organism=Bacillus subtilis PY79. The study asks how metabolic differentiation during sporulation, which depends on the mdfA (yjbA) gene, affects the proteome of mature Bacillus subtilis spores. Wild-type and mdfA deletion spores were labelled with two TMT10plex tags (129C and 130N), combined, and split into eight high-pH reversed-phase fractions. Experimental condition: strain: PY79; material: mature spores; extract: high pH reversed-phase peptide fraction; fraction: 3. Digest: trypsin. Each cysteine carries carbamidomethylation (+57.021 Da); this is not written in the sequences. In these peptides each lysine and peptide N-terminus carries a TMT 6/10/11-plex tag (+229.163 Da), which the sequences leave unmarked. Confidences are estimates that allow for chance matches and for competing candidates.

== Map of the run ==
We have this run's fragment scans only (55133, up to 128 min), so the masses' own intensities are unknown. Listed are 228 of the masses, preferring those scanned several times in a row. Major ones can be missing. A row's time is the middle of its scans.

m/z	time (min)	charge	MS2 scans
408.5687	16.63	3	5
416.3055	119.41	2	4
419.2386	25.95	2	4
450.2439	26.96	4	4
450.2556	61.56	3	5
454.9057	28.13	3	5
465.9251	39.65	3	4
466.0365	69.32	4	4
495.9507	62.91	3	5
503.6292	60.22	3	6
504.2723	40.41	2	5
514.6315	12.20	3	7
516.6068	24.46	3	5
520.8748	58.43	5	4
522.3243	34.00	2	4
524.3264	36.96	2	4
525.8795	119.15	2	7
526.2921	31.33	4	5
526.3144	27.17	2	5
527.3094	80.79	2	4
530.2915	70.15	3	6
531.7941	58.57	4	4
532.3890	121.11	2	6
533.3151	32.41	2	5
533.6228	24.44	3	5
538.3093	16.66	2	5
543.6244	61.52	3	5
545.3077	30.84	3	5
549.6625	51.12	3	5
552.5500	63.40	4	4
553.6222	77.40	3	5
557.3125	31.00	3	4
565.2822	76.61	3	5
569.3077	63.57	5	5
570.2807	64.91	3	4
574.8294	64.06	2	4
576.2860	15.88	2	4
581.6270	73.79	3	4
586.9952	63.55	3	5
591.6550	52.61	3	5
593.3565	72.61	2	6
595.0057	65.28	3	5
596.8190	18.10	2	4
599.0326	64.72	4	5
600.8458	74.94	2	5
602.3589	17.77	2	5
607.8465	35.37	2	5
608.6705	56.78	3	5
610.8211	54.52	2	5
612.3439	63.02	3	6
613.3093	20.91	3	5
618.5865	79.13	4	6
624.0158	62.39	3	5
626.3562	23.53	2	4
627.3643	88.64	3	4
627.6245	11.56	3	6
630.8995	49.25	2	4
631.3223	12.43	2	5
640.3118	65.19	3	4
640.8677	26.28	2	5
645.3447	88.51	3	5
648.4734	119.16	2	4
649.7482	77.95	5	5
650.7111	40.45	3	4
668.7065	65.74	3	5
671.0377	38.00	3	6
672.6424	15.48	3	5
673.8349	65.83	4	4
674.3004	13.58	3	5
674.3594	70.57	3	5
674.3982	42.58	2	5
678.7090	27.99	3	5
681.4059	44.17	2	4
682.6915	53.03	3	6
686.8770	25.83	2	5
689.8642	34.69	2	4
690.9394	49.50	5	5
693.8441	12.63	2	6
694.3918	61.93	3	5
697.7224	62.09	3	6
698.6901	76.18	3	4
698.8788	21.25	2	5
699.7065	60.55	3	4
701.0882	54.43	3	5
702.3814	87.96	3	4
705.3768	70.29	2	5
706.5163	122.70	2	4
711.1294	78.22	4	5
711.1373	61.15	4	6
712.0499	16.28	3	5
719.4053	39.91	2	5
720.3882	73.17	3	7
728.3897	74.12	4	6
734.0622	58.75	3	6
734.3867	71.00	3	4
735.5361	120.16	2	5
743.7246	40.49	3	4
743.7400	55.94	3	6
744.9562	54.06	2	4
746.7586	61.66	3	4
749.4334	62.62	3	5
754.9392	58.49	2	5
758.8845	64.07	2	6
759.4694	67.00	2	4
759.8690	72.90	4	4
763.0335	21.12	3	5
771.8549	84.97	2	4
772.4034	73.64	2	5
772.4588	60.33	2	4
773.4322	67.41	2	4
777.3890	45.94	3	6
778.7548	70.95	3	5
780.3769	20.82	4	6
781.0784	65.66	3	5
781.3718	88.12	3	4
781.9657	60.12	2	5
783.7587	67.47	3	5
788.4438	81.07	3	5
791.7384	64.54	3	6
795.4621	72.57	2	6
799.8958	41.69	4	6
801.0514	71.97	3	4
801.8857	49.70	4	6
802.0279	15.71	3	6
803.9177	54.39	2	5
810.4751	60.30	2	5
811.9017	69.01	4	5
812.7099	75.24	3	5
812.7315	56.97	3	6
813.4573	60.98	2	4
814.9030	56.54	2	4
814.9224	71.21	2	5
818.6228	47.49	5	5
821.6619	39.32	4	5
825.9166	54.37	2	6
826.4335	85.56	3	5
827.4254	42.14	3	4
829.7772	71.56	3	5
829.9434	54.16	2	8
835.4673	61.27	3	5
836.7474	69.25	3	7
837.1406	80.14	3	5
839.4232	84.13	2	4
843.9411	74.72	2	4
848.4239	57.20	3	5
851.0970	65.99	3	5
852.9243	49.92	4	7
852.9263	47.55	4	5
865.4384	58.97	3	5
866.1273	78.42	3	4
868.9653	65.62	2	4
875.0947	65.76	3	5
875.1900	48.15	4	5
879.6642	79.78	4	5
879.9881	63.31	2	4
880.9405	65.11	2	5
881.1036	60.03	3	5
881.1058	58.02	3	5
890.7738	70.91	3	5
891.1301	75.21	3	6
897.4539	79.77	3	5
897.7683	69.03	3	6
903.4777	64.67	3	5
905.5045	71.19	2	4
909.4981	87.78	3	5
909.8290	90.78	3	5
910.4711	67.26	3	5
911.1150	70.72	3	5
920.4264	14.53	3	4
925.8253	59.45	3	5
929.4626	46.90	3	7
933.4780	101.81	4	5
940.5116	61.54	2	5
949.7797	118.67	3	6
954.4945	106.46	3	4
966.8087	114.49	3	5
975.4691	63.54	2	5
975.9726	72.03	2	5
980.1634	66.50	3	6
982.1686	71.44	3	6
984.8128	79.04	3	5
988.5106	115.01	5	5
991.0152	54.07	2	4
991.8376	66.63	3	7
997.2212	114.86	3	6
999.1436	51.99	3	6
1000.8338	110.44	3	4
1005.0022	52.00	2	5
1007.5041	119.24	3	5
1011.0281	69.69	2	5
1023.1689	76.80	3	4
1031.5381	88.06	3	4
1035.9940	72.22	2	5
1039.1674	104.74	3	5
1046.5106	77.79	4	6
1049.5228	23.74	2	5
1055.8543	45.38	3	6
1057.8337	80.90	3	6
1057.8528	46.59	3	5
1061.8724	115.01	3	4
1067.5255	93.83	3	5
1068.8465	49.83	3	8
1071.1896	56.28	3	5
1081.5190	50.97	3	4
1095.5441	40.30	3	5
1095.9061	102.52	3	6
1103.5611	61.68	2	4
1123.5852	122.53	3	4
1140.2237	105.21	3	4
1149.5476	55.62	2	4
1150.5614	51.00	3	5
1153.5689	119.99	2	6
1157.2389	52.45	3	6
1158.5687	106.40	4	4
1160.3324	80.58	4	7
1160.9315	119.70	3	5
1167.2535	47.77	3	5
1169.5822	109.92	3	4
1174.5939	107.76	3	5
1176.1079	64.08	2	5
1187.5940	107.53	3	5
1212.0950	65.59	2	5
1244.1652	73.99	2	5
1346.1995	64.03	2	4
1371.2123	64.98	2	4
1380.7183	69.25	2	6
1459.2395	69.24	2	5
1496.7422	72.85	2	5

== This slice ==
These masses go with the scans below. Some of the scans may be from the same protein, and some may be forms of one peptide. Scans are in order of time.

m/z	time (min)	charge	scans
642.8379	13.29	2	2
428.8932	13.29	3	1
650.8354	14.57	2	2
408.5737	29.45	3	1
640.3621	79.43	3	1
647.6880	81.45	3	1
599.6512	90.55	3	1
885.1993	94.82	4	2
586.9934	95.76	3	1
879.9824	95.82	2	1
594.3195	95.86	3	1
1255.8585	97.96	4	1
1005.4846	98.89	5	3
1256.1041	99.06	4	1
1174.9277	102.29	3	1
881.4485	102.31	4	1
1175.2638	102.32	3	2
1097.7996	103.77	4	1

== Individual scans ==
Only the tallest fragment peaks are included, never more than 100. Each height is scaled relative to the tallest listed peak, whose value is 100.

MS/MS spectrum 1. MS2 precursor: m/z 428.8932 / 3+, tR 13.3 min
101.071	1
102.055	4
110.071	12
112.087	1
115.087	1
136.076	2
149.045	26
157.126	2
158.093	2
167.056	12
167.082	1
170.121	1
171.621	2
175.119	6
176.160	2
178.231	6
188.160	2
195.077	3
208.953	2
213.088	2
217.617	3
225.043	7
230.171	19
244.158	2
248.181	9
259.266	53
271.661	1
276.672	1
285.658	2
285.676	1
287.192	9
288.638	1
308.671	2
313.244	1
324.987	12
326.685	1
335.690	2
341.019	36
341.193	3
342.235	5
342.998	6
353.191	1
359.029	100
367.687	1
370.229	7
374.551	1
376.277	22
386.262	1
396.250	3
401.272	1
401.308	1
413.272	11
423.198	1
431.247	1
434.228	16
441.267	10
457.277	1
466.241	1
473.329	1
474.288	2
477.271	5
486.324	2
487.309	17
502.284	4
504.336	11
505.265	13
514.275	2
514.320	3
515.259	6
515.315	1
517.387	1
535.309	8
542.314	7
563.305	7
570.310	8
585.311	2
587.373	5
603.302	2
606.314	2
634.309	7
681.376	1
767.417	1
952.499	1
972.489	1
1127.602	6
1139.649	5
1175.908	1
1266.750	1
Putative peptide: GM[Oxidation]AEM[Oxidation]QK
Conf.: 99%
Source protein: Pyridoxal 5'-phosphate synthase subunit PdxS (pdxS, P37527)
Ion assignments: [(101.07, "Imm-Q"), (102.06, "Imm-E"), (230.17, "cleaved tag"), (244.16, "y_2-17^2+"), (287.19, "b_1"), (370.23, "b_2-64"), (376.28, "y_1"), (434.23, "b_2"), (441.27, "b_3-64"), (477.27, "a_3"), (486.32, "y_2-18"), (487.31, "y_2-17"), (504.34, "y_2"), (505.27, "b_3"), (570.31, "b_4-64"), (587.37, "y_3-64"), (606.31, "a_4"), (634.31, "b_4")]

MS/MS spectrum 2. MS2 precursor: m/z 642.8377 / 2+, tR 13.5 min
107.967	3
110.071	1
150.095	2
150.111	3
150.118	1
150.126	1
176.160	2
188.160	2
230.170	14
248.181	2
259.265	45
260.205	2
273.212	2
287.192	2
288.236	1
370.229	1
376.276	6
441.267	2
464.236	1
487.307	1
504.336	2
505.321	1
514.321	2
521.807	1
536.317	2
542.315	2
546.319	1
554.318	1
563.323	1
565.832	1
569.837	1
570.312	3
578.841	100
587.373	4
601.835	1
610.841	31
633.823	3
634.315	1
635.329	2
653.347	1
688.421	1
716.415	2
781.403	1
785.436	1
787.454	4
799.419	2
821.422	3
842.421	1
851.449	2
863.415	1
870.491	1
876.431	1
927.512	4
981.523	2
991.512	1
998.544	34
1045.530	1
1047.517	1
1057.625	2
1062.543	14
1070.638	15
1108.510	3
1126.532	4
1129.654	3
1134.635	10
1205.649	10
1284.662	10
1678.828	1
Same neutral mass as scan 1, at another charge and at about the same time. Recurring here: that scan's b_1, y_1 and y_2.
Putative peptide: GM[Oxidation]AEM[Oxidation]QK
Conf.: 90%
Source protein: Pyridoxal 5'-phosphate synthase subunit PdxS (pdxS, P37527)
Ion assignments: [(230.17, "cleaved tag"), (287.19, "b_1"), (370.23, "b_2-64"), (376.28, "y_1"), (441.27, "b_3-64"), (487.31, "y_2-17"), (504.34, "y_2"), (570.31, "b_4-64"), (587.37, "y_3-64"), (610.84, "p-64^2+"), (716.42, "y_4-64"), (787.45, "y_5-64"), (851.45, "y_5")]

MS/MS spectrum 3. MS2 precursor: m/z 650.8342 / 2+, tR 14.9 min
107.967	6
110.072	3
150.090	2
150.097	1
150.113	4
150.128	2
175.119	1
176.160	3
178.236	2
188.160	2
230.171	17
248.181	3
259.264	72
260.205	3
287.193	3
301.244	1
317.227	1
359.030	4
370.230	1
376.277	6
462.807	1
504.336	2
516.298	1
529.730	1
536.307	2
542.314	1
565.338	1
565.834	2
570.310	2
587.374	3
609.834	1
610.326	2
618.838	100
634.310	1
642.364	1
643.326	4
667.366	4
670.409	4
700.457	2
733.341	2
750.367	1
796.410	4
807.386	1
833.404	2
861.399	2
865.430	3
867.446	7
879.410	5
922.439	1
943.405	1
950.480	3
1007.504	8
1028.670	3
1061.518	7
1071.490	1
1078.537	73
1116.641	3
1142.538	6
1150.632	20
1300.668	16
Putative peptide: GM[Oxidation]AEM[Dioxidation]QK
Conf.: 40%
Lower-ranked matches: none of these [60%]
Source protein: Pyridoxal 5'-phosphate synthase subunit PdxS (pdxS, P37527), if the peptide is right
Ion assignments: [(230.17, "cleaved tag"), (287.19, "b_1"), (370.23, "b_2-64"), (376.28, "y_1"), (504.34, "y_2"), (570.31, "b_4-64"), (618.84, "p-64^2+"), (634.31, "b_4"), (667.37, "y_3"), (733.34, "b_5-64"), (796.41, "y_4"), (861.40, "b_6-64"), (867.45, "y_5"), (950.48, "y_6-64"), (1300.67, "p")]

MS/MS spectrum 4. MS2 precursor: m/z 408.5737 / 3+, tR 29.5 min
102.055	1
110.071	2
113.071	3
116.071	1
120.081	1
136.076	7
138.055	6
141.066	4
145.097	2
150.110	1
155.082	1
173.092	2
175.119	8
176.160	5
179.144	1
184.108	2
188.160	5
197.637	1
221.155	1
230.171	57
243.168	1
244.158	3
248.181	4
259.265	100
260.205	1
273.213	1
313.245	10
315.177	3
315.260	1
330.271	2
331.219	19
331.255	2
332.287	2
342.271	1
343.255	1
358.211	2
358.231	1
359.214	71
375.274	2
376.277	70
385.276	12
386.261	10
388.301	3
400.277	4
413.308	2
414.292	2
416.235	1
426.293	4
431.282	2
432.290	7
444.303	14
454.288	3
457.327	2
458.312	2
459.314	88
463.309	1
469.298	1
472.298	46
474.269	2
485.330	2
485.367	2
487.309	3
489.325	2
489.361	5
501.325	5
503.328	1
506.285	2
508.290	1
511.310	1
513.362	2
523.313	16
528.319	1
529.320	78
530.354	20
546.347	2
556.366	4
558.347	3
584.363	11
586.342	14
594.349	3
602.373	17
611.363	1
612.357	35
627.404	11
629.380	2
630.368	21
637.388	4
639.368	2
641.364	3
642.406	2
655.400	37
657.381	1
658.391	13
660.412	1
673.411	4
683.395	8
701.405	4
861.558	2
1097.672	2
Putative peptide: ELGTAM[Oxidation]K
Conf.: 99%
Source protein: Pyridoxal 5'-phosphate synthase subunit PdxS (pdxS, P37527)
Ion assignments: [(102.06, "Imm-E"), (145.10, "int(TA-28)"), (155.08, "int(TA-18)"), (173.09, "int(TA)"), (230.17, "cleaved tag"), (331.22, "a_1"), (359.21, "b_1"), (376.28, "y_1"), (444.30, "a_2"), (454.29, "b_2-18"), (459.31, "y_2-64"), (472.30, "b_2"), (501.33, "a_3"), (506.29, "y_2-17"), (511.31, "b_3-18"), (523.31, "y_2"), (529.32, "b_3"), (530.35, "y_3-64"), (594.35, "y_3"), (602.37, "a_4"), (612.36, "b_4-18"), (630.37, "b_4"), (673.41, "a_5"), (683.40, "b_5-18"), (701.41, "b_5")]

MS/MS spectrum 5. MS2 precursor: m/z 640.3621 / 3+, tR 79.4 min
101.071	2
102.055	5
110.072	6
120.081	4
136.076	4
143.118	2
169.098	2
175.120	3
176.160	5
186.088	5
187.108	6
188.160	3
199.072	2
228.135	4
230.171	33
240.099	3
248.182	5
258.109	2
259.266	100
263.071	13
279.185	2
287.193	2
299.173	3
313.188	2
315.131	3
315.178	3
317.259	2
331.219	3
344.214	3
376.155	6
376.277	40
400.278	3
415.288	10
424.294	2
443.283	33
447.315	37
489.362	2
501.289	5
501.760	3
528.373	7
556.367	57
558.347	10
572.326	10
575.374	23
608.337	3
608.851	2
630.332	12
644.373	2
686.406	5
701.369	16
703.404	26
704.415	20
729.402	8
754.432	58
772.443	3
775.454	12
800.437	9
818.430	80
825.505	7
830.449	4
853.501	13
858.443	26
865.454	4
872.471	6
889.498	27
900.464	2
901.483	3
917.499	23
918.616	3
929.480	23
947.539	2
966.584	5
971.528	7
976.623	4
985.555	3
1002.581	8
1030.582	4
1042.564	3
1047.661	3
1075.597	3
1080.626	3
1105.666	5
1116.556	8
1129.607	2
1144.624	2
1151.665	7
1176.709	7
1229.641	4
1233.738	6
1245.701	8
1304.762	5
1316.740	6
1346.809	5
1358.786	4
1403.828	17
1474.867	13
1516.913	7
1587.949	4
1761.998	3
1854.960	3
Putative peptide: GGVIM[Oxidation]DVINAEQAK
Conf.: 99%
Source protein: Pyridoxal 5'-phosphate synthase subunit PdxS (pdxS, P37527)
Ion assignments: [(101.07, "Imm-Q"), (102.06, "Imm-E"), (186.09, "int(NA)"), (228.14, "int(IN)"), (230.17, "cleaved tag"), (240.10, "int(EQ-18)"), (258.11, "int(EQ)"), (263.07, "int(M[Oxidation]D)"), (287.19, "b_1"), (299.17, "int(INA)"), (315.13, "int(NAE)"), (344.21, "b_2"), (376.16, "int(IM[Oxidation]D)"), (376.28, "y_1"), (415.29, "a_3"), (443.28, "b_3"), (447.32, "y_2"), (528.37, "a_4"), (556.37, "b_4"), (558.35, "y_3-17"), (575.37, "y_3"), (686.41, "y_4-18"), (703.40, "b_5"), (704.42, "y_4"), (754.43, "b_6-64"), (775.45, "y_5"), (818.43, "b_6"), (853.50, "b_7-64"), (872.47, "y_6-17"), (889.50, "y_6"), (917.50, "b_7"), (966.58, "b_8-64"), (985.56, "y_7-17"), (1002.58, "y_7"), (1030.58, "b_8"), (1080.63, "b_9-64"), (1144.62, "b_9"), (1151.67, "b_10-64")]

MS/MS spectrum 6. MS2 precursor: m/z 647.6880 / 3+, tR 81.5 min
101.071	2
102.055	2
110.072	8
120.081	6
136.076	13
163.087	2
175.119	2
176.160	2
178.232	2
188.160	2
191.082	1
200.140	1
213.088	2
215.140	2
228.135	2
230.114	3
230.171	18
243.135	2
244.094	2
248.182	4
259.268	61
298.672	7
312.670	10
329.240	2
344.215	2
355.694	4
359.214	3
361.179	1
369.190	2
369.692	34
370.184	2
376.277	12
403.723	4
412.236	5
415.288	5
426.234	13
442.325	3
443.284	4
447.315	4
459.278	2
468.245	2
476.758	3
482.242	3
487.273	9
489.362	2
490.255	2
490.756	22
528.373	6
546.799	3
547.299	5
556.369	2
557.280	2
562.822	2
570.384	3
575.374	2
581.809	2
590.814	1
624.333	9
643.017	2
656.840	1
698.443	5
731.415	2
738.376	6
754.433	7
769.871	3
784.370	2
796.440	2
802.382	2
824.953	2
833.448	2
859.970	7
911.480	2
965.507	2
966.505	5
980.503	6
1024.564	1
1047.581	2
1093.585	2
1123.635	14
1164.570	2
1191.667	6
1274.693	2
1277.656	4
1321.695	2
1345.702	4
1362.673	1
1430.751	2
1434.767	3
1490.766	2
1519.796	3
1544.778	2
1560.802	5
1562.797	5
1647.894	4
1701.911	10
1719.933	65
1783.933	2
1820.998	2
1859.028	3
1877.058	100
Putative peptide: GGVIM[Oxidation]DVINAEQAK and a sodium ion in place of a proton (+21.982 Da), position not fixed by the fragments
Conf.: 40%
Lower-ranked matches: none of these [60%]
Source protein: Pyridoxal 5'-phosphate synthase subunit PdxS (pdxS, P37527), if the peptide is right
Ion assignments: [(101.07, "Imm-Q"), (230.17, "cleaved tag"), (344.22, "b_2"), (376.28, "y_1"), (415.29, "a_3"), (443.28, "b_3"), (447.32, "y_2"), (528.37, "a_4"), (556.37, "b_4"), (575.37, "y_3"), (754.43, "b_6-64"), (911.48, "y_6"), (1024.56, "y_7"), (1123.64, "y_8"), (1321.70, "y_10-64"), (1430.75, "b_12-64")]

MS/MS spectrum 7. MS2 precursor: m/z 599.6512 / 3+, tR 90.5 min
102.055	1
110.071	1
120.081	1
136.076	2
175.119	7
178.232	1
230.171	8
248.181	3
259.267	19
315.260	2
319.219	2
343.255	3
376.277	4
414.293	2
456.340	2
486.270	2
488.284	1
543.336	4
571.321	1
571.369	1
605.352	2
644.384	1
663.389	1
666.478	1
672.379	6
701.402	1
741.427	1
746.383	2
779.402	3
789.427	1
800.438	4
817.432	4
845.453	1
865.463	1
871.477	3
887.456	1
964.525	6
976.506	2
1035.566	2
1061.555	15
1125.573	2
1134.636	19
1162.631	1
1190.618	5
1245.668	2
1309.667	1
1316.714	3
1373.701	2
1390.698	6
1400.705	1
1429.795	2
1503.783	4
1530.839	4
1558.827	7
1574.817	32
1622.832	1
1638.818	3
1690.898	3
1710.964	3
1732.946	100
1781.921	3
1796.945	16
Putative peptide: no reliable match

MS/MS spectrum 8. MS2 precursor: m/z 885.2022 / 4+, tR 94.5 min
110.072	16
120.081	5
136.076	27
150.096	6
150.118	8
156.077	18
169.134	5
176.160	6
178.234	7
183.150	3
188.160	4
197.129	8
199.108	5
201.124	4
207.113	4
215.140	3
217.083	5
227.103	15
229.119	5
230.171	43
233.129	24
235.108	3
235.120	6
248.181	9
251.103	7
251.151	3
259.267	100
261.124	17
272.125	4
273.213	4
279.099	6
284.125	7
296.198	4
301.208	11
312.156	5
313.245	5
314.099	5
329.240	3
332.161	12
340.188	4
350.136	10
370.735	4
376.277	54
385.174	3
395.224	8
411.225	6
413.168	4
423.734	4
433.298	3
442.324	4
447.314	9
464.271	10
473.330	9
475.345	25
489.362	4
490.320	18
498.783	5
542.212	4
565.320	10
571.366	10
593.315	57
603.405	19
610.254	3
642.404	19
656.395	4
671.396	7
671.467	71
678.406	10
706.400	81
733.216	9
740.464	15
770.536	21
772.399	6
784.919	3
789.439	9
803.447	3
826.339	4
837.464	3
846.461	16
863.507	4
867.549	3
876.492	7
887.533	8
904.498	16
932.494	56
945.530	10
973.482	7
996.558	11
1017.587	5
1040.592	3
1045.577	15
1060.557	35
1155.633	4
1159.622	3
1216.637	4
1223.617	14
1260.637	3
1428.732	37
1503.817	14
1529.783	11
Putative peptide: VLEAM[Oxidation]GVDYIDESEVLTPADEEFHLNK
Conf.: 99%
Source protein: Pyridoxal 5'-phosphate synthase subunit PdxS (pdxS, P37527)
Ion assignments: [(110.07, "Imm-H"), (120.08, "Imm-F"), (136.08, "Imm-Y"), (230.17, "cleaved tag"), (272.13, "int(GVD)"), (284.13, "int(PAD)"), (329.24, "b_1"), (370.74, "y_4^2+"), (376.28, "y_1"), (385.17, "int(TPAD)"), (413.17, "int(PADE)"), (442.32, "b_2"), (490.32, "y_2"), (542.21, "int(PADEE)"), (571.37, "b_3"), (603.41, "y_3"), (642.40, "b_4"), (740.46, "y_4"), (772.40, "y_18^3+"), (789.44, "b_5"), (846.46, "b_6"), (887.53, "y_5"), (945.53, "b_7"), (996.56, "b_8-64"), (1060.56, "b_8"), (1159.62, "b_9-64"), (1223.62, "b_9"), (1260.64, "y_8"), (1428.73, "y_10"), (1529.78, "y_11")]

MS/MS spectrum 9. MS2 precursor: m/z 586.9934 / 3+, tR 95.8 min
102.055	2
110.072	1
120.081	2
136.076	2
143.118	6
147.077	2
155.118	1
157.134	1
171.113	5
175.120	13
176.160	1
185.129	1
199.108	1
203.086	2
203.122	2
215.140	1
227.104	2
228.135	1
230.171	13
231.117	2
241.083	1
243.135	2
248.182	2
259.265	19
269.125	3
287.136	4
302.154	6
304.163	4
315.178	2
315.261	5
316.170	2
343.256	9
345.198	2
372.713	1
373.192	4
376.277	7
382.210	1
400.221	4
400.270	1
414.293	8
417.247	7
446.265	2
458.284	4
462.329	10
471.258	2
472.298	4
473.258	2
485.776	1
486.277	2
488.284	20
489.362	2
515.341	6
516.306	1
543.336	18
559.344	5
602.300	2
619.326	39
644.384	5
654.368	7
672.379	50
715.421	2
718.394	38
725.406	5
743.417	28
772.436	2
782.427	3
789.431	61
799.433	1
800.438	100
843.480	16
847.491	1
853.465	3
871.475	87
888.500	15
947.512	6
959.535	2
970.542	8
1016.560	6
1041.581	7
Putative peptide: IAEEAGAVAVMALER
Conf.: 99%
Source protein: Pyridoxal 5'-phosphate synthase subunit PdxS (pdxS, P37527)
Ion assignments: [(102.06, "Imm-E"), (143.12, "int(AV-28)"), (157.13, "int(AL-28)"), (171.11, "int(AV)"), (175.12, "y_1"), (185.13, "int(AL)"), (203.09, "int(MA)"), (203.12, "int(VM-28)"), (215.14, "int(LE-28)"), (228.14, "int(GAV)"), (230.17, "cleaved tag"), (231.12, "int(VM)"), (243.14, "int(LE)"), (287.14, "y_2-17"), (302.15, "int(AVM)"), (304.16, "y_2"), (315.26, "a_1"), (316.17, "int(MAL)"), (343.26, "b_1"), (373.19, "int(AVMA)"), (400.22, "y_3-17"), (414.29, "b_2"), (417.25, "y_3"), (471.26, "y_4-17"), (488.28, "y_4"), (515.34, "a_3"), (543.34, "b_3"), (602.30, "y_5-17"), (619.33, "y_5"), (644.38, "a_4"), (654.37, "b_4-18"), (672.38, "b_4"), (715.42, "a_5"), (718.39, "y_6"), (725.41, "b_5-18"), (743.42, "b_5"), (782.43, "b_6-18"), (789.43, "y_7"), (800.44, "b_6"), (843.48, "a_7"), (853.47, "b_7-18"), (871.48, "b_7"), (888.50, "y_8"), (959.54, "y_9"), (970.54, "b_8"), (1016.56, "y_10"), (1041.58, "b_9")]

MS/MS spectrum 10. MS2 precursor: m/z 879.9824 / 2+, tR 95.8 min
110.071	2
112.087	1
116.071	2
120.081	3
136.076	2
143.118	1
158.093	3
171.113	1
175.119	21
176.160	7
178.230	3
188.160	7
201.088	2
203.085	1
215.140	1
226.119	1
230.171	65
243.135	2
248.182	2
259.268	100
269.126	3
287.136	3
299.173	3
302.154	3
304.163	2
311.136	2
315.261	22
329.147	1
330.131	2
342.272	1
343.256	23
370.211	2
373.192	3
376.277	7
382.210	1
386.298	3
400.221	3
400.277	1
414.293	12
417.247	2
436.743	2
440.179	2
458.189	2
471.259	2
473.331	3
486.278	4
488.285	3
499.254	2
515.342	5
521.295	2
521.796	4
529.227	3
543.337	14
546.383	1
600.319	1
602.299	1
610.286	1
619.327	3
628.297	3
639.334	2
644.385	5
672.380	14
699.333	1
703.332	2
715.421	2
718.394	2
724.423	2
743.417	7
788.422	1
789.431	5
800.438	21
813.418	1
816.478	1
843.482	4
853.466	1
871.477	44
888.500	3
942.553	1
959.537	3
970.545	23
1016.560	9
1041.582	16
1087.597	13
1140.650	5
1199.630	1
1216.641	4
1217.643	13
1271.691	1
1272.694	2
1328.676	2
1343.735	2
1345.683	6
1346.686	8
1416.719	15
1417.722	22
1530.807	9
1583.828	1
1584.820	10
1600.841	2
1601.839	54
The same neutral mass as scan 9, in a different charge state and at about the same time. The peaks in common include that scan's y_3, y_4, y_5, y_6, y_7, y_8, y_9 and y_10.
Putative peptide: IAEEAGAVAVMALER
Conf.: 99%
Source protein: Pyridoxal 5'-phosphate synthase subunit PdxS (pdxS, P37527)
Ion assignments: [(112.09, "Imm-R-17"), (143.12, "int(AV-28)"), (158.09, "y_1-17"), (171.11, "int(AV)"), (175.12, "y_1"), (201.09, "int(AE)"), (203.09, "int(MA)"), (215.14, "int(LE-28)"), (230.17, "cleaved tag"), (243.14, "int(LE)"), (287.14, "y_2-17"), (299.17, "int(AGAV)"), (302.15, "int(AVM)"), (304.16, "y_2"), (315.26, "a_1"), (329.15, "int(EAGA)"), (330.13, "int(AEE)"), (343.26, "b_1"), (373.19, "int(AVMA)"), (386.30, "a_2"), (400.22, "y_3-17"), (414.29, "b_2"), (417.25, "y_3"), (471.26, "y_4-17"), (488.29, "y_4"), (515.34, "a_3"), (543.34, "b_3"), (602.30, "y_5-17"), (619.33, "y_5"), (644.39, "a_4"), (672.38, "b_4"), (715.42, "a_5"), (718.39, "y_6"), (743.42, "b_5"), (789.43, "y_7"), (800.44, "b_6"), (843.48, "a_7"), (853.47, "b_7-18"), (871.48, "b_7"), (888.50, "y_8"), (942.55, "a_8"), (959.54, "y_9"), (970.55, "b_8"), (1016.56, "y_10"), (1041.58, "b_9"), (1087.60, "y_11"), (1140.65, "b_10"), (1216.64, "y_12"), (1271.69, "b_11"), (1272.69, "b_11 13C"), (1345.68, "y_13"), (1346.69, "y_13 13C"), (1416.72, "y_14"), (1417.72, "y_14 13C")]

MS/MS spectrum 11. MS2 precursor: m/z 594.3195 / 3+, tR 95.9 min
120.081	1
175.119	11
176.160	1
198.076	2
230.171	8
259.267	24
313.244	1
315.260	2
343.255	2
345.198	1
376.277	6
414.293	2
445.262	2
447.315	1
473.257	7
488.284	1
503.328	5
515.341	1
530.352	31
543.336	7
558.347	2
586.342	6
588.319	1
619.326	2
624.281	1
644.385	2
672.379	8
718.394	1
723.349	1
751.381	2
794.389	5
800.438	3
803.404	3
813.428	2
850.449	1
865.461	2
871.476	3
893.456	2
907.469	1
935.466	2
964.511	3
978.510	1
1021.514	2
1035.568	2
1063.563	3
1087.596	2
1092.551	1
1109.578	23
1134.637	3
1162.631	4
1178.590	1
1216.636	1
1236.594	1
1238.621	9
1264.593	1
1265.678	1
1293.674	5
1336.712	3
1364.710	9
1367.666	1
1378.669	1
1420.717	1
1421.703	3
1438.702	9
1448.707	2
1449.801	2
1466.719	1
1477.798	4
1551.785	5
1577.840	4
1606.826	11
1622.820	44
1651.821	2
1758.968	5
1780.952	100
Putative peptide: no peptide assigned

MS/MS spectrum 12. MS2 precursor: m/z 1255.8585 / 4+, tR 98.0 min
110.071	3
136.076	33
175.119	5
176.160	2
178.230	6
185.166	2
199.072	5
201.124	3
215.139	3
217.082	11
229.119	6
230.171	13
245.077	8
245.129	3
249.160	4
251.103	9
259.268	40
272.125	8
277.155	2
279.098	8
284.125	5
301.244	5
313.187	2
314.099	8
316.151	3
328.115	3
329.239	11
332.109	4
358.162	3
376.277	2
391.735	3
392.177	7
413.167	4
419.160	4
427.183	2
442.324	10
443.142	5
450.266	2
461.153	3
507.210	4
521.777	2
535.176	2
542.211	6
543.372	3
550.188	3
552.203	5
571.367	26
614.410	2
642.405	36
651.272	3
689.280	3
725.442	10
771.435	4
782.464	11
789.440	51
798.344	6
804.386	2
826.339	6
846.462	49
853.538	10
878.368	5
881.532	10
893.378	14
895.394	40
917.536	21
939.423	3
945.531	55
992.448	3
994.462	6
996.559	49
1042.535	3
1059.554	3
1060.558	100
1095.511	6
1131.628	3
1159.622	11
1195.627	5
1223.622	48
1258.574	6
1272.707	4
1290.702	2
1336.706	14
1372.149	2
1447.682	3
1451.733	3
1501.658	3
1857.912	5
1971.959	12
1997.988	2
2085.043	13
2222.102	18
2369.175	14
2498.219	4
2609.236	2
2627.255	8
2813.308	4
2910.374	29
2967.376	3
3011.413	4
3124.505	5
Compared with scan 8, the neutral mass is about 1482.63 Da heavier. The peaks in common include that scan's b_2, b_3, b_4, b_5, b_6, b_7, b_8 and b_9.
Putative peptide: VLEAM[Oxidation]GVDYIDESEVLTPADEEFHLNKNEYTVPFVCGCR
Conf.: 99%
Source protein: Pyridoxal 5'-phosphate synthase subunit PdxS (pdxS, P37527)
Ion assignments: [(110.07, "Imm-H"), (136.08, "Imm-Y"), (175.12, "y_1"), (199.07, "int(ES-18)"), (201.12, "int(TV)"), (215.14, "int(LT)"), (217.08, "int(ES)"), (229.12, "int(ID)"), (230.17, "cleaved tag"), (245.08, "int(DE)"), (245.13, "int(PF)"), (249.16, "int(YI-28)"), (251.10, "int(DY-28)"), (272.13, "int(GVD)"), (277.16, "int(YI)"), (279.10, "int(DY)"), (284.13, "int(PAD)"), (301.24, "a_1"), (314.10, "int(DES-18)"), (316.15, "int(SEV)"), (329.24, "b_1"), (332.11, "int(DES)"), (358.16, "int(IDE)"), (392.18, "y_3"), (413.17, "int(PADE)"), (419.16, "int(M[Oxidation]GVD)"), (442.32, "b_2"), (461.15, "int(DESE)"), (507.21, "int(DYID)"), (535.18, "y_4-17"), (542.21, "int(PADEE)"), (543.37, "a_3"), (552.20, "y_4"), (571.37, "b_3"), (614.41, "a_4"), (642.41, "b_4"), (651.27, "y_5"), (689.28, "int(PADEEF)"), (725.44, "b_5-64"), (771.44, "b_5-18"), (782.46, "b_6-64"), (789.44, "b_5"), (798.34, "y_6"), (846.46, "b_6"), (878.37, "y_7-17"), (881.53, "b_7-64"), (895.39, "y_7"), (917.54, "a_7"), (945.53, "b_7"), (994.46, "y_8"), (996.56, "b_8-64"), (1060.56, "b_8"), (1095.51, "y_9"), (1159.62, "b_9-64"), (1195.63, "a_9"), (1223.62, "b_9"), (1258.57, "y_10"), (1272.71, "b_10-64"), (1336.71, "b_10"), (1372.15, "y_20^2+"), (1447.68, "y_22-17^2+"), (1451.73, "b_11"), (1501.66, "y_12")]

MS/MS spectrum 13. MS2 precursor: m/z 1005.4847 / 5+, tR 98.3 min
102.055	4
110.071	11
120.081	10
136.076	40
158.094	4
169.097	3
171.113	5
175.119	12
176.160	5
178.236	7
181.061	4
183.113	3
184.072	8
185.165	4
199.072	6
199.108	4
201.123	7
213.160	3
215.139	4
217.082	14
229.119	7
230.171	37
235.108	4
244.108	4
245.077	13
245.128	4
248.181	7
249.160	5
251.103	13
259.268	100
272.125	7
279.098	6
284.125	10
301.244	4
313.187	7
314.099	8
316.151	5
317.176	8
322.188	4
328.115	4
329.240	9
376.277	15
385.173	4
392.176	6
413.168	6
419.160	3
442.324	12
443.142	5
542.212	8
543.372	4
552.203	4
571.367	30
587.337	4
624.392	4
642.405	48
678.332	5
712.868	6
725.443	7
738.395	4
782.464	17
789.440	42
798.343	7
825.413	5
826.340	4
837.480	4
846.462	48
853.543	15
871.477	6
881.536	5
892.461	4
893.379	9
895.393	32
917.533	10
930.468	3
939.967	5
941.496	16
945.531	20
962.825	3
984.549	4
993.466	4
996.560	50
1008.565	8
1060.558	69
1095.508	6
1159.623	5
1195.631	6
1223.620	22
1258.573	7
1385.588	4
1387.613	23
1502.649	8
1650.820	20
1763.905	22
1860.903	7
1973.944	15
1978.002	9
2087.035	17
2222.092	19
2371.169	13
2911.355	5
Putative peptide: VLEAM[Oxidation]GVDYIDESEVLTPADEEFHLNKN[Deamidated]EYTVPFVCGCR at M+2
Conf.: 90%
Source protein: Pyridoxal 5'-phosphate synthase subunit PdxS (pdxS, P37527)
Ion assignments: [(102.06, "Imm-E"), (110.07, "Imm-H"), (120.08, "Imm-F"), (136.08, "Imm-Y"), (158.09, "y_1-17"), (169.10, "int(PA)"), (171.11, "int(TP-28)"), (175.12, "y_1"), (183.11, "int(TV-18)"), (185.17, "int(VL-28)"), (199.07, "int(ES-18)"), (199.11, "int(TP)"), (201.12, "int(TV)"), (213.16, "int(VL)"), (215.14, "int(LT)"), (217.08, "int(ES)"), (229.12, "int(ID)"), (230.17, "cleaved tag"), (245.08, "int(DE)"), (245.13, "int(PF)"), (251.10, "int(DY-28)"), (272.13, "int(GVD)"), (279.10, "int(DY)"), (284.13, "int(PAD)"), (301.24, "a_1"), (316.15, "int(SEV)"), (329.24, "b_1"), (385.17, "int(TPAD)"), (392.18, "y_3"), (413.17, "int(PADE)"), (419.16, "int(M[Oxidation]GVD)"), (442.32, "b_2"), (542.21, "int(PADEE)"), (543.37, "a_3"), (552.20, "y_4"), (571.37, "b_3"), (587.34, "int(NKN[Deamidated])"), (624.39, "b_4-18"), (642.41, "b_4"), (725.44, "b_5-64"), (782.46, "b_6-64"), (789.44, "b_5"), (798.34, "y_6"), (846.46, "b_6"), (881.54, "b_7-64"), (895.39, "y_7"), (917.53, "a_7"), (945.53, "b_7"), (996.56, "b_8-64"), (1060.56, "b_8"), (1095.51, "y_9"), (1159.62, "b_9-64"), (1195.63, "a_9"), (1223.62, "b_9"), (1258.57, "y_10"), (1387.61, "y_11"), (1502.65, "y_12"), (1973.94, "y_14"), (2087.04, "y_15"), (2371.17, "y_17")]

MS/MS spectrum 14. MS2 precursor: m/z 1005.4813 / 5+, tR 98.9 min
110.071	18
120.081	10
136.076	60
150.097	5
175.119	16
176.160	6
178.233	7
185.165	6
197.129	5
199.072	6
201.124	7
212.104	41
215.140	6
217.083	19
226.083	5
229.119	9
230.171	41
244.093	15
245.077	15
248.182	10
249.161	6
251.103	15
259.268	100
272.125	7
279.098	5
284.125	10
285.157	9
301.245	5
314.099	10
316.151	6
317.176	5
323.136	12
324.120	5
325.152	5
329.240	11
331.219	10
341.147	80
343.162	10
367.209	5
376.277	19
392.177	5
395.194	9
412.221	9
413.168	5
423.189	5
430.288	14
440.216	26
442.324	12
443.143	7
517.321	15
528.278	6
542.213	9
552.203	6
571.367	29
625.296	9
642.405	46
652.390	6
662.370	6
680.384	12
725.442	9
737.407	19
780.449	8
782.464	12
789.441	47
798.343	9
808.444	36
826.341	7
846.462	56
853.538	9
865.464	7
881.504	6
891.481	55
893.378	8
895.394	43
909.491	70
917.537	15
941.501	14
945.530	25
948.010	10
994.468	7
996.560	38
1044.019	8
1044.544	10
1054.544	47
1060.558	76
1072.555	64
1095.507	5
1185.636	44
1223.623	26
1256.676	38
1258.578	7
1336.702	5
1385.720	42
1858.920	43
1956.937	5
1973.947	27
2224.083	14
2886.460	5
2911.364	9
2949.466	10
Putative peptide: VLEAM[Oxidation]GVDYIDESEVLTPADEEFHLN[Deamidated]KNEYTVPFVCGCR at M+2
Conf.: 80%
Lower-ranked matches: VLEAM[Oxidation]GVDYIDESEVLTPADEEFHLNKN[Deamidated]EYTVPFVCGCR at M+2 [10%]
Source protein: Pyridoxal 5'-phosphate synthase subunit PdxS (pdxS, P37527)
Ion assignments (best match): [(110.07, "Imm-H"), (120.08, "Imm-F"), (136.08, "Imm-Y"), (175.12, "y_1"), (230.17, "cleaved tag"), (272.13, "int(GVD)"), (284.13, "int(PAD)"), (301.25, "a_1"), (316.15, "int(SEV)"), (329.24, "b_1"), (392.18, "y_3"), (413.17, "int(PADE)"), (442.32, "b_2"), (542.21, "int(PADEE)"), (552.20, "y_4"), (571.37, "b_3"), (642.41, "b_4"), (725.44, "b_5-64"), (782.46, "b_6-64"), (789.44, "b_5"), (798.34, "y_6"), (846.46, "b_6"), (895.39, "y_7"), (917.54, "a_7"), (945.53, "b_7"), (994.47, "y_8"), (996.56, "b_8-64"), (1044.02, "y_15^2+"), (1060.56, "b_8"), (1095.51, "y_9"), (1223.62, "b_9"), (1258.58, "y_10"), (1336.70, "b_10"), (1858.92, "y_13"), (1956.94, "y_14-17"), (1973.95, "y_14"), (2224.08, "y_16")]

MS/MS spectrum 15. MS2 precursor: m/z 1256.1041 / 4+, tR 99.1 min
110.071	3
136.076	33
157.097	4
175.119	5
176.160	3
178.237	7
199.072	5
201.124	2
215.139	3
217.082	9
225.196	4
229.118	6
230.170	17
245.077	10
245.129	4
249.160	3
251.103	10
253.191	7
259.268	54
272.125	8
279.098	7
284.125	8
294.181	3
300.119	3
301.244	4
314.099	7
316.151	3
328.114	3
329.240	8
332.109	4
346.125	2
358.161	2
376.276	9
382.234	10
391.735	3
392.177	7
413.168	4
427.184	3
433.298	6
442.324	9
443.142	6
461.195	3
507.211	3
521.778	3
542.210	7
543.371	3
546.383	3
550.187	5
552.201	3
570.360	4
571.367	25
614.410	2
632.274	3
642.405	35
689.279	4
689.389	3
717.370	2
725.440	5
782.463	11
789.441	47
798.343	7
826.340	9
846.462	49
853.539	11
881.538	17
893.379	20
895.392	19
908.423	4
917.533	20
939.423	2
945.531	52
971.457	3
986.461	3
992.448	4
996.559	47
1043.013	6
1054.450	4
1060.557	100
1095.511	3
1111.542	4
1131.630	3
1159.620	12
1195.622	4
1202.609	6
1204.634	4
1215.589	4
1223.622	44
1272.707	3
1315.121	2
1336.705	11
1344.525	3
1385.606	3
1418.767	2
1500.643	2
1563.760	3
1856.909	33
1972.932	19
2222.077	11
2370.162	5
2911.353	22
Putative peptide: VLEAM[Oxidation]GVDYIDESEVLTPADEEFHLNKNEYTVPFVCGCR at M+1
Conf.: 80%
Lower-ranked matches: VLEAM[Oxidation]GVDYIDESEVLTPADEEFHLN[Deamidated]KNEYTVPFVCGCR [10%]; VLEAM[Oxidation]GVDYIDESEVLTPADEEFHLNKN[Deamidated]EYTVPFVCGCR [10%]
Either deamidation, or the instrument picked a heavier isotope.
Source protein: Pyridoxal 5'-phosphate synthase subunit PdxS (pdxS, P37527)
Ion assignments (best match): [(110.07, "Imm-H"), (136.08, "Imm-Y"), (157.10, "int(GV)"), (175.12, "y_1"), (199.07, "int(ES-18)"), (201.12, "int(TV)"), (215.14, "int(LT)"), (217.08, "int(ES)"), (229.12, "int(ID)"), (230.17, "cleaved tag"), (245.08, "int(DE)"), (245.13, "int(PF)"), (251.10, "int(DY-28)"), (272.13, "int(GVD)"), (279.10, "int(DY)"), (284.13, "int(PAD)"), (301.24, "a_1"), (314.10, "int(DES-18)"), (316.15, "int(SEV)"), (328.11, "int(ESE-18)"), (329.24, "b_1"), (332.11, "int(DES)"), (346.13, "int(ESE)"), (358.16, "int(IDE)"), (413.17, "int(PADE)"), (442.32, "b_2"), (507.21, "int(DYID)"), (542.21, "int(PADEE)"), (543.37, "a_3"), (552.20, "y_4"), (571.37, "b_3"), (614.41, "a_4"), (642.41, "b_4"), (689.28, "int(PADEEF)"), (725.44, "b_5-64"), (782.46, "b_6-64"), (789.44, "b_5"), (798.34, "y_6"), (846.46, "b_6"), (881.54, "b_7-64"), (895.39, "y_7"), (917.53, "a_7"), (945.53, "b_7"), (996.56, "b_8-64"), (1060.56, "b_8"), (1095.51, "y_9"), (1159.62, "b_9-64"), (1195.62, "a_9"), (1223.62, "b_9"), (1272.71, "b_10-64"), (1336.71, "b_10"), (2370.16, "y_17")]

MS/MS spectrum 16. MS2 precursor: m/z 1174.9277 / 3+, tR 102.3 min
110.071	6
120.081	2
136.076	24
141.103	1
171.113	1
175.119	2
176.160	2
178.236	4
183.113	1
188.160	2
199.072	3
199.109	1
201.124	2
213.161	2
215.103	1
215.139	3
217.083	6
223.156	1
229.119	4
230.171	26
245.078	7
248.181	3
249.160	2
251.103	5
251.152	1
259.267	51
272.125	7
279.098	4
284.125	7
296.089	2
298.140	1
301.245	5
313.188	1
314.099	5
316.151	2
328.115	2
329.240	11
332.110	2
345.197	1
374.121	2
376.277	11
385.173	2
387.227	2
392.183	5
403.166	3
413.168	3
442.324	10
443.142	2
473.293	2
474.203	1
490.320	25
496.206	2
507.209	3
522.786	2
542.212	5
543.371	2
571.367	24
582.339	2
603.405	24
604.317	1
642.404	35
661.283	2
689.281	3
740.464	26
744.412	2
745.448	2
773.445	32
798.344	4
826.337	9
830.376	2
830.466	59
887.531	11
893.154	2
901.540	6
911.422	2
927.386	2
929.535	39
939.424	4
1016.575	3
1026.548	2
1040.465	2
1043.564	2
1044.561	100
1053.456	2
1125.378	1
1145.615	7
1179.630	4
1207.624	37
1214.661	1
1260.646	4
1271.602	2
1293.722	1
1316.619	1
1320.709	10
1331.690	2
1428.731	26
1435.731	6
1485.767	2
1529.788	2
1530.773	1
Putative peptide: VLEAMGVDYIDESEVLTPADEEFHLNK at M+1
Conf.: 99%
Source protein: Pyridoxal 5'-phosphate synthase subunit PdxS (pdxS, P37527)
Ion assignments: [(110.07, "Imm-H"), (120.08, "Imm-F"), (136.08, "Imm-Y"), (171.11, "int(TP-28)"), (199.07, "int(ES-18)"), (199.11, "int(TP)"), (201.12, "int(ID-28)"), (213.16, "int(VL)"), (215.10, "int(VD)"), (215.14, "int(LT)"), (217.08, "int(ES)"), (223.16, "int(HL-28)"), (229.12, "int(ID)"), (230.17, "cleaved tag"), (245.08, "int(DE)"), (251.10, "int(DY-28)"), (251.15, "int(HL)"), (272.13, "int(GVD)"), (279.10, "int(DY)"), (284.13, "int(PAD)"), (298.14, "int(SEV-18)"), (301.25, "a_1"), (314.10, "int(DES-18)"), (316.15, "int(SEV)"), (329.24, "b_1"), (332.11, "int(DES)"), (374.12, "int(DEE)"), (376.28, "y_1"), (385.17, "int(TPAD)"), (392.18, "int(DYI)"), (403.17, "int(MGVD)"), (413.17, "int(PADE)"), (442.32, "b_2"), (473.29, "y_2-17"), (490.32, "y_2"), (507.21, "int(DYID)"), (542.21, "int(PADEE)"), (543.37, "a_3"), (571.37, "b_3"), (603.41, "y_3"), (642.40, "b_4"), (689.28, "int(PADEEF)"), (740.46, "y_4"), (745.45, "a_5"), (773.45, "b_5"), (830.47, "b_6"), (887.53, "y_5"), (901.54, "a_7"), (929.54, "b_7"), (1016.58, "y_6"), (1026.55, "b_8-18"), (1044.56, "b_8"), (1145.62, "y_7"), (1179.63, "a_9"), (1207.62, "b_9"), (1260.65, "y_8"), (1320.71, "b_10"), (1331.69, "y_9"), (1428.73, "y_10"), (1435.73, "b_11"), (1529.79, "y_11")]

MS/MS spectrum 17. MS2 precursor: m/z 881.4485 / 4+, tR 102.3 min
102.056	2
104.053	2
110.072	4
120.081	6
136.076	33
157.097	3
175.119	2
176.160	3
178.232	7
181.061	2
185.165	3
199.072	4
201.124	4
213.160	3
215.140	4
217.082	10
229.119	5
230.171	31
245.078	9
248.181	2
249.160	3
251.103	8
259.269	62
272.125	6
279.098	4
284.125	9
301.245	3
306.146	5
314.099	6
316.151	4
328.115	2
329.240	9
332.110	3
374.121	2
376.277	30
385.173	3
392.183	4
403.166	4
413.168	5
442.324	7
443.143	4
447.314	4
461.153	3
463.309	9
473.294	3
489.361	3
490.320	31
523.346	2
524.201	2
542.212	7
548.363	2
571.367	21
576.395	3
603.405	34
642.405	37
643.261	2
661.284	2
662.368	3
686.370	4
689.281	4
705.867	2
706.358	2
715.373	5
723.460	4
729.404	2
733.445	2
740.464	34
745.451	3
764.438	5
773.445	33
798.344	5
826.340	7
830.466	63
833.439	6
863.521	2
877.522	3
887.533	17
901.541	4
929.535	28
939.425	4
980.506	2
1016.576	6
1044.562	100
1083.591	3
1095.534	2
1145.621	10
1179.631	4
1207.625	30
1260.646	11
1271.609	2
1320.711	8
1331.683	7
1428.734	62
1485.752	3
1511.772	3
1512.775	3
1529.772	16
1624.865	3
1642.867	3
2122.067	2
Putative peptide: VLEAMGVDYIDESEVLTPADEEFHLNK at M+1
Conf.: 99%
Source protein: Pyridoxal 5'-phosphate synthase subunit PdxS (pdxS, P37527)
Ion assignments: [(102.06, "Imm-E"), (104.05, "Imm-M"), (110.07, "Imm-H"), (120.08, "Imm-F"), (136.08, "Imm-Y"), (157.10, "int(GV)"), (185.17, "int(VL-28)"), (199.07, "int(ES-18)"), (201.12, "int(ID-28)"), (213.16, "int(VL)"), (215.14, "int(LT)"), (217.08, "int(ES)"), (229.12, "int(ID)"), (230.17, "cleaved tag"), (245.08, "int(DE)"), (251.10, "int(DY-28)"), (272.13, "int(GVD)"), (279.10, "int(DY)"), (284.13, "int(PAD)"), (301.25, "a_1"), (314.10, "int(DES-18)"), (316.15, "int(SEV)"), (329.24, "b_1"), (332.11, "int(DES)"), (374.12, "int(DEE)"), (376.28, "y_1"), (385.17, "int(TPAD)"), (392.18, "int(DYI)"), (403.17, "int(MGVD)"), (413.17, "int(PADE)"), (442.32, "b_2"), (461.15, "int(DESE)"), (473.29, "y_2-17"), (490.32, "y_2"), (542.21, "int(PADEE)"), (571.37, "b_3"), (603.41, "y_3"), (642.41, "b_4"), (689.28, "int(PADEEF)"), (705.87, "y_10-18^2+"), (706.36, "y_10-17^2+"), (740.46, "y_4"), (745.45, "a_5"), (773.45, "b_5"), (830.47, "b_6"), (887.53, "y_5"), (901.54, "a_7"), (929.54, "b_7"), (1016.58, "y_6"), (1044.56, "b_8"), (1145.62, "y_7"), (1179.63, "a_9"), (1207.63, "b_9"), (1260.65, "y_8"), (1320.71, "b_10"), (1331.68, "y_9"), (1428.73, "y_10"), (1511.77, "y_11-18"), (1512.78, "y_11-18 13C"), (1529.77, "y_11"), (1624.87, "y_12-18"), (1642.87, "y_12")]

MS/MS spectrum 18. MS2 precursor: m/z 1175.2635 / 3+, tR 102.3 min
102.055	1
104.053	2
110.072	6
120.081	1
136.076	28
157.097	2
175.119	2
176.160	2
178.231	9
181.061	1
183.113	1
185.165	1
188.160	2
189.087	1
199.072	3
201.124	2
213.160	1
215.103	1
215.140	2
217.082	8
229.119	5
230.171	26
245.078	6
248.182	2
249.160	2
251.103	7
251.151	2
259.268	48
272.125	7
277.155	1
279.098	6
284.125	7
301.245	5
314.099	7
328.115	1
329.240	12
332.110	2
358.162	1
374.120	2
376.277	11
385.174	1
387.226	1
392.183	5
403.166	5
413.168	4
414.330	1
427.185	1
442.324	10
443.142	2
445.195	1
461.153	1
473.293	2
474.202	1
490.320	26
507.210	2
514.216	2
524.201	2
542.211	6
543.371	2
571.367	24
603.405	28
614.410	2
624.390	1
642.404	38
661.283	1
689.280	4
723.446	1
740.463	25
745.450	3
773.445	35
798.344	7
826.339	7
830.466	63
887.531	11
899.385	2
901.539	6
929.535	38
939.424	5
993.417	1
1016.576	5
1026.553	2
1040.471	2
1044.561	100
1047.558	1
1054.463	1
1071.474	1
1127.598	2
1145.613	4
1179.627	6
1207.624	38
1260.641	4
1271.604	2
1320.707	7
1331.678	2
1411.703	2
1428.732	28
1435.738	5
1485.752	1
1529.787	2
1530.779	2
Putative peptide: VLEAMGVDYIDESEVLTPADEEFHLNK at M+2
Conf.: 99%
Source protein: Pyridoxal 5'-phosphate synthase subunit PdxS (pdxS, P37527)
Ion assignments: [(102.06, "Imm-E"), (104.05, "Imm-M"), (110.07, "Imm-H"), (120.08, "Imm-F"), (136.08, "Imm-Y"), (157.10, "int(GV)"), (185.17, "int(VL-28)"), (189.09, "int(ES-28)"), (199.07, "int(ES-18)"), (201.12, "int(ID-28)"), (213.16, "int(VL)"), (215.10, "int(VD)"), (215.14, "int(LT)"), (217.08, "int(ES)"), (229.12, "int(ID)"), (230.17, "cleaved tag"), (245.08, "int(DE)"), (249.16, "int(YI-28)"), (251.10, "int(DY-28)"), (251.15, "int(HL)"), (272.13, "int(GVD)"), (277.16, "int(YI)"), (279.10, "int(DY)"), (284.13, "int(PAD)"), (301.25, "a_1"), (314.10, "int(DES-18)"), (329.24, "b_1"), (332.11, "int(DES)"), (358.16, "int(IDE)"), (374.12, "int(DEE)"), (376.28, "y_1"), (385.17, "int(TPAD)"), (392.18, "int(DYI)"), (403.17, "int(MGVD)"), (413.17, "int(PADE)"), (414.33, "a_2"), (442.32, "b_2"), (445.20, "int(IDES)"), (461.15, "int(DESE)"), (473.29, "y_2-17"), (490.32, "y_2"), (507.21, "int(DYID)"), (542.21, "int(PADEE)"), (543.37, "a_3"), (571.37, "b_3"), (603.41, "y_3"), (614.41, "a_4"), (624.39, "b_4-18"), (642.40, "b_4"), (689.28, "int(PADEEF)"), (740.46, "y_4"), (745.45, "a_5"), (773.45, "b_5"), (830.47, "b_6"), (887.53, "y_5"), (901.54, "a_7"), (929.54, "b_7"), (1016.58, "y_6"), (1026.55, "b_8-18"), (1044.56, "b_8"), (1127.60, "y_7-18"), (1145.61, "y_7"), (1179.63, "a_9"), (1207.62, "b_9"), (1260.64, "y_8"), (1320.71, "b_10"), (1331.68, "y_9"), (1411.70, "y_10-17"), (1428.73, "y_10"), (1435.74, "b_11"), (1529.79, "y_11"), (1530.78, "y_11 13C")]

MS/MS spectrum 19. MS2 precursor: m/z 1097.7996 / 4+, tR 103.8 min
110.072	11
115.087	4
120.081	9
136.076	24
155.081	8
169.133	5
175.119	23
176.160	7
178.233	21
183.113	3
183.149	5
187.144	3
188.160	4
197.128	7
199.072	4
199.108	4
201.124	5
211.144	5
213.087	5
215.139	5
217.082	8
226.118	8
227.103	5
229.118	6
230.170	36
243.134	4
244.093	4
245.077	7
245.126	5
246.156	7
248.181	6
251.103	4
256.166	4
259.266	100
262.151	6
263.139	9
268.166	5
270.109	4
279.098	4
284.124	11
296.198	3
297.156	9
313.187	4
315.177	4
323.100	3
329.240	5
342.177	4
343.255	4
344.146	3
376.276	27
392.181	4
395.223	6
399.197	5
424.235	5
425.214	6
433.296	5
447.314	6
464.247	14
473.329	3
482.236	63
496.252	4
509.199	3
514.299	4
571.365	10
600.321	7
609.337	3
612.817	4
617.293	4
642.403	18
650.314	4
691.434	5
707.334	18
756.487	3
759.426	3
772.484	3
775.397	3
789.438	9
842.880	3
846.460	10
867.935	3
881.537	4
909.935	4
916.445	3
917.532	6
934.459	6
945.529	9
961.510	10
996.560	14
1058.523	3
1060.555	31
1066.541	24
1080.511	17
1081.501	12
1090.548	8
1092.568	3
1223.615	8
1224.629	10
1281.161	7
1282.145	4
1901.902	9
Compared with scan 12, this peptide measures about 632.24 Da lighter. Shared peaks include scan 12's b_1, b_3, b_4, b_5, b_6, b_7, b_8 and b_9.
Putative peptide: VLEAM[Oxidation]GVDYIDESEVLTPADEEFHLNKNEYTVPF
Conf.: 90%
Source protein: Pyridoxal 5'-phosphate synthase subunit PdxS (pdxS, P37527)
Ion assignments: [(110.07, "Imm-H"), (120.08, "Imm-F"), (136.08, "Imm-Y"), (230.17, "cleaved tag"), (263.14, "y_2"), (329.24, "b_1"), (571.37, "b_3"), (642.40, "b_4"), (789.44, "b_5"), (846.46, "b_6"), (917.53, "a_7"), (945.53, "b_7"), (996.56, "b_8-64"), (1060.56, "b_8"), (1223.62, "b_9"), (1224.63, "b_9 13C")]

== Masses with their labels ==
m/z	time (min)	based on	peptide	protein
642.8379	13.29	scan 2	GM[Oxidation]AEM[Oxidation]QK	pdxS
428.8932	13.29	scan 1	GM[Oxidation]AEM[Oxidation]QK	pdxS
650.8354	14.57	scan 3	GM[Oxidation]AEM[Dioxidation]QK (only a guess)	pdxS, if the peptide is right
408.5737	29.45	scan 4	ELGTAM[Oxidation]K	pdxS
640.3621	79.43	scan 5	GGVIM[Oxidation]DVINAEQAK	pdxS
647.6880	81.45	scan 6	GGVIM[Oxidation]DVINAEQAK plus a sodium ion in place of a proton (+21.982 Da), site not determined (only a guess)	pdxS, if the peptide is right
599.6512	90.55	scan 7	not assigned	-
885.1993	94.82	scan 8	VLEAM[Oxidation]GVDYIDESEVLTPADEEFHLNK	pdxS
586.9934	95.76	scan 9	IAEEAGAVAVMALER	pdxS
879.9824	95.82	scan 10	IAEEAGAVAVMALER	pdxS
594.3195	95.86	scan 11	not assigned	-
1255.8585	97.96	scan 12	VLEAM[Oxidation]GVDYIDESEVLTPADEEFHLNKNEYTVPFVCGCR	pdxS
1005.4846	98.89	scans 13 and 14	VLEAM[Oxidation]GVDYIDESEVLTPADEEFHLNKN[Deamidated]EYTVPFVCGCR at M+2	pdxS
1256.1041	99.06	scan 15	VLEAM[Oxidation]GVDYIDESEVLTPADEEFHLNKNEYTVPFVCGCR at M+1 (uncertain)	pdxS
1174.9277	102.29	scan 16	VLEAMGVDYIDESEVLTPADEEFHLNK at M+1	pdxS
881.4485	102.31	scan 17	VLEAMGVDYIDESEVLTPADEEFHLNK at M+1	pdxS
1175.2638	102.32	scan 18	VLEAMGVDYIDESEVLTPADEEFHLNK at M+2	pdxS
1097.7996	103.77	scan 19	VLEAM[Oxidation]GVDYIDESEVLTPADEEFHLNKNEYTVPF	pdxS

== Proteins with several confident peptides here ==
- Scans 1, 2, 4, 5, 8, 9, 10, 12, 13, 14, 15, 16, 17, 18 and 19: 7 peptides of Pyridoxal 5'-phosphate synthase subunit PdxS (pdxS, P37527). These scans cover residues 12-47, 92-130 and 270-276 of its 294 residues. Scans 3 and 6 may belong here too.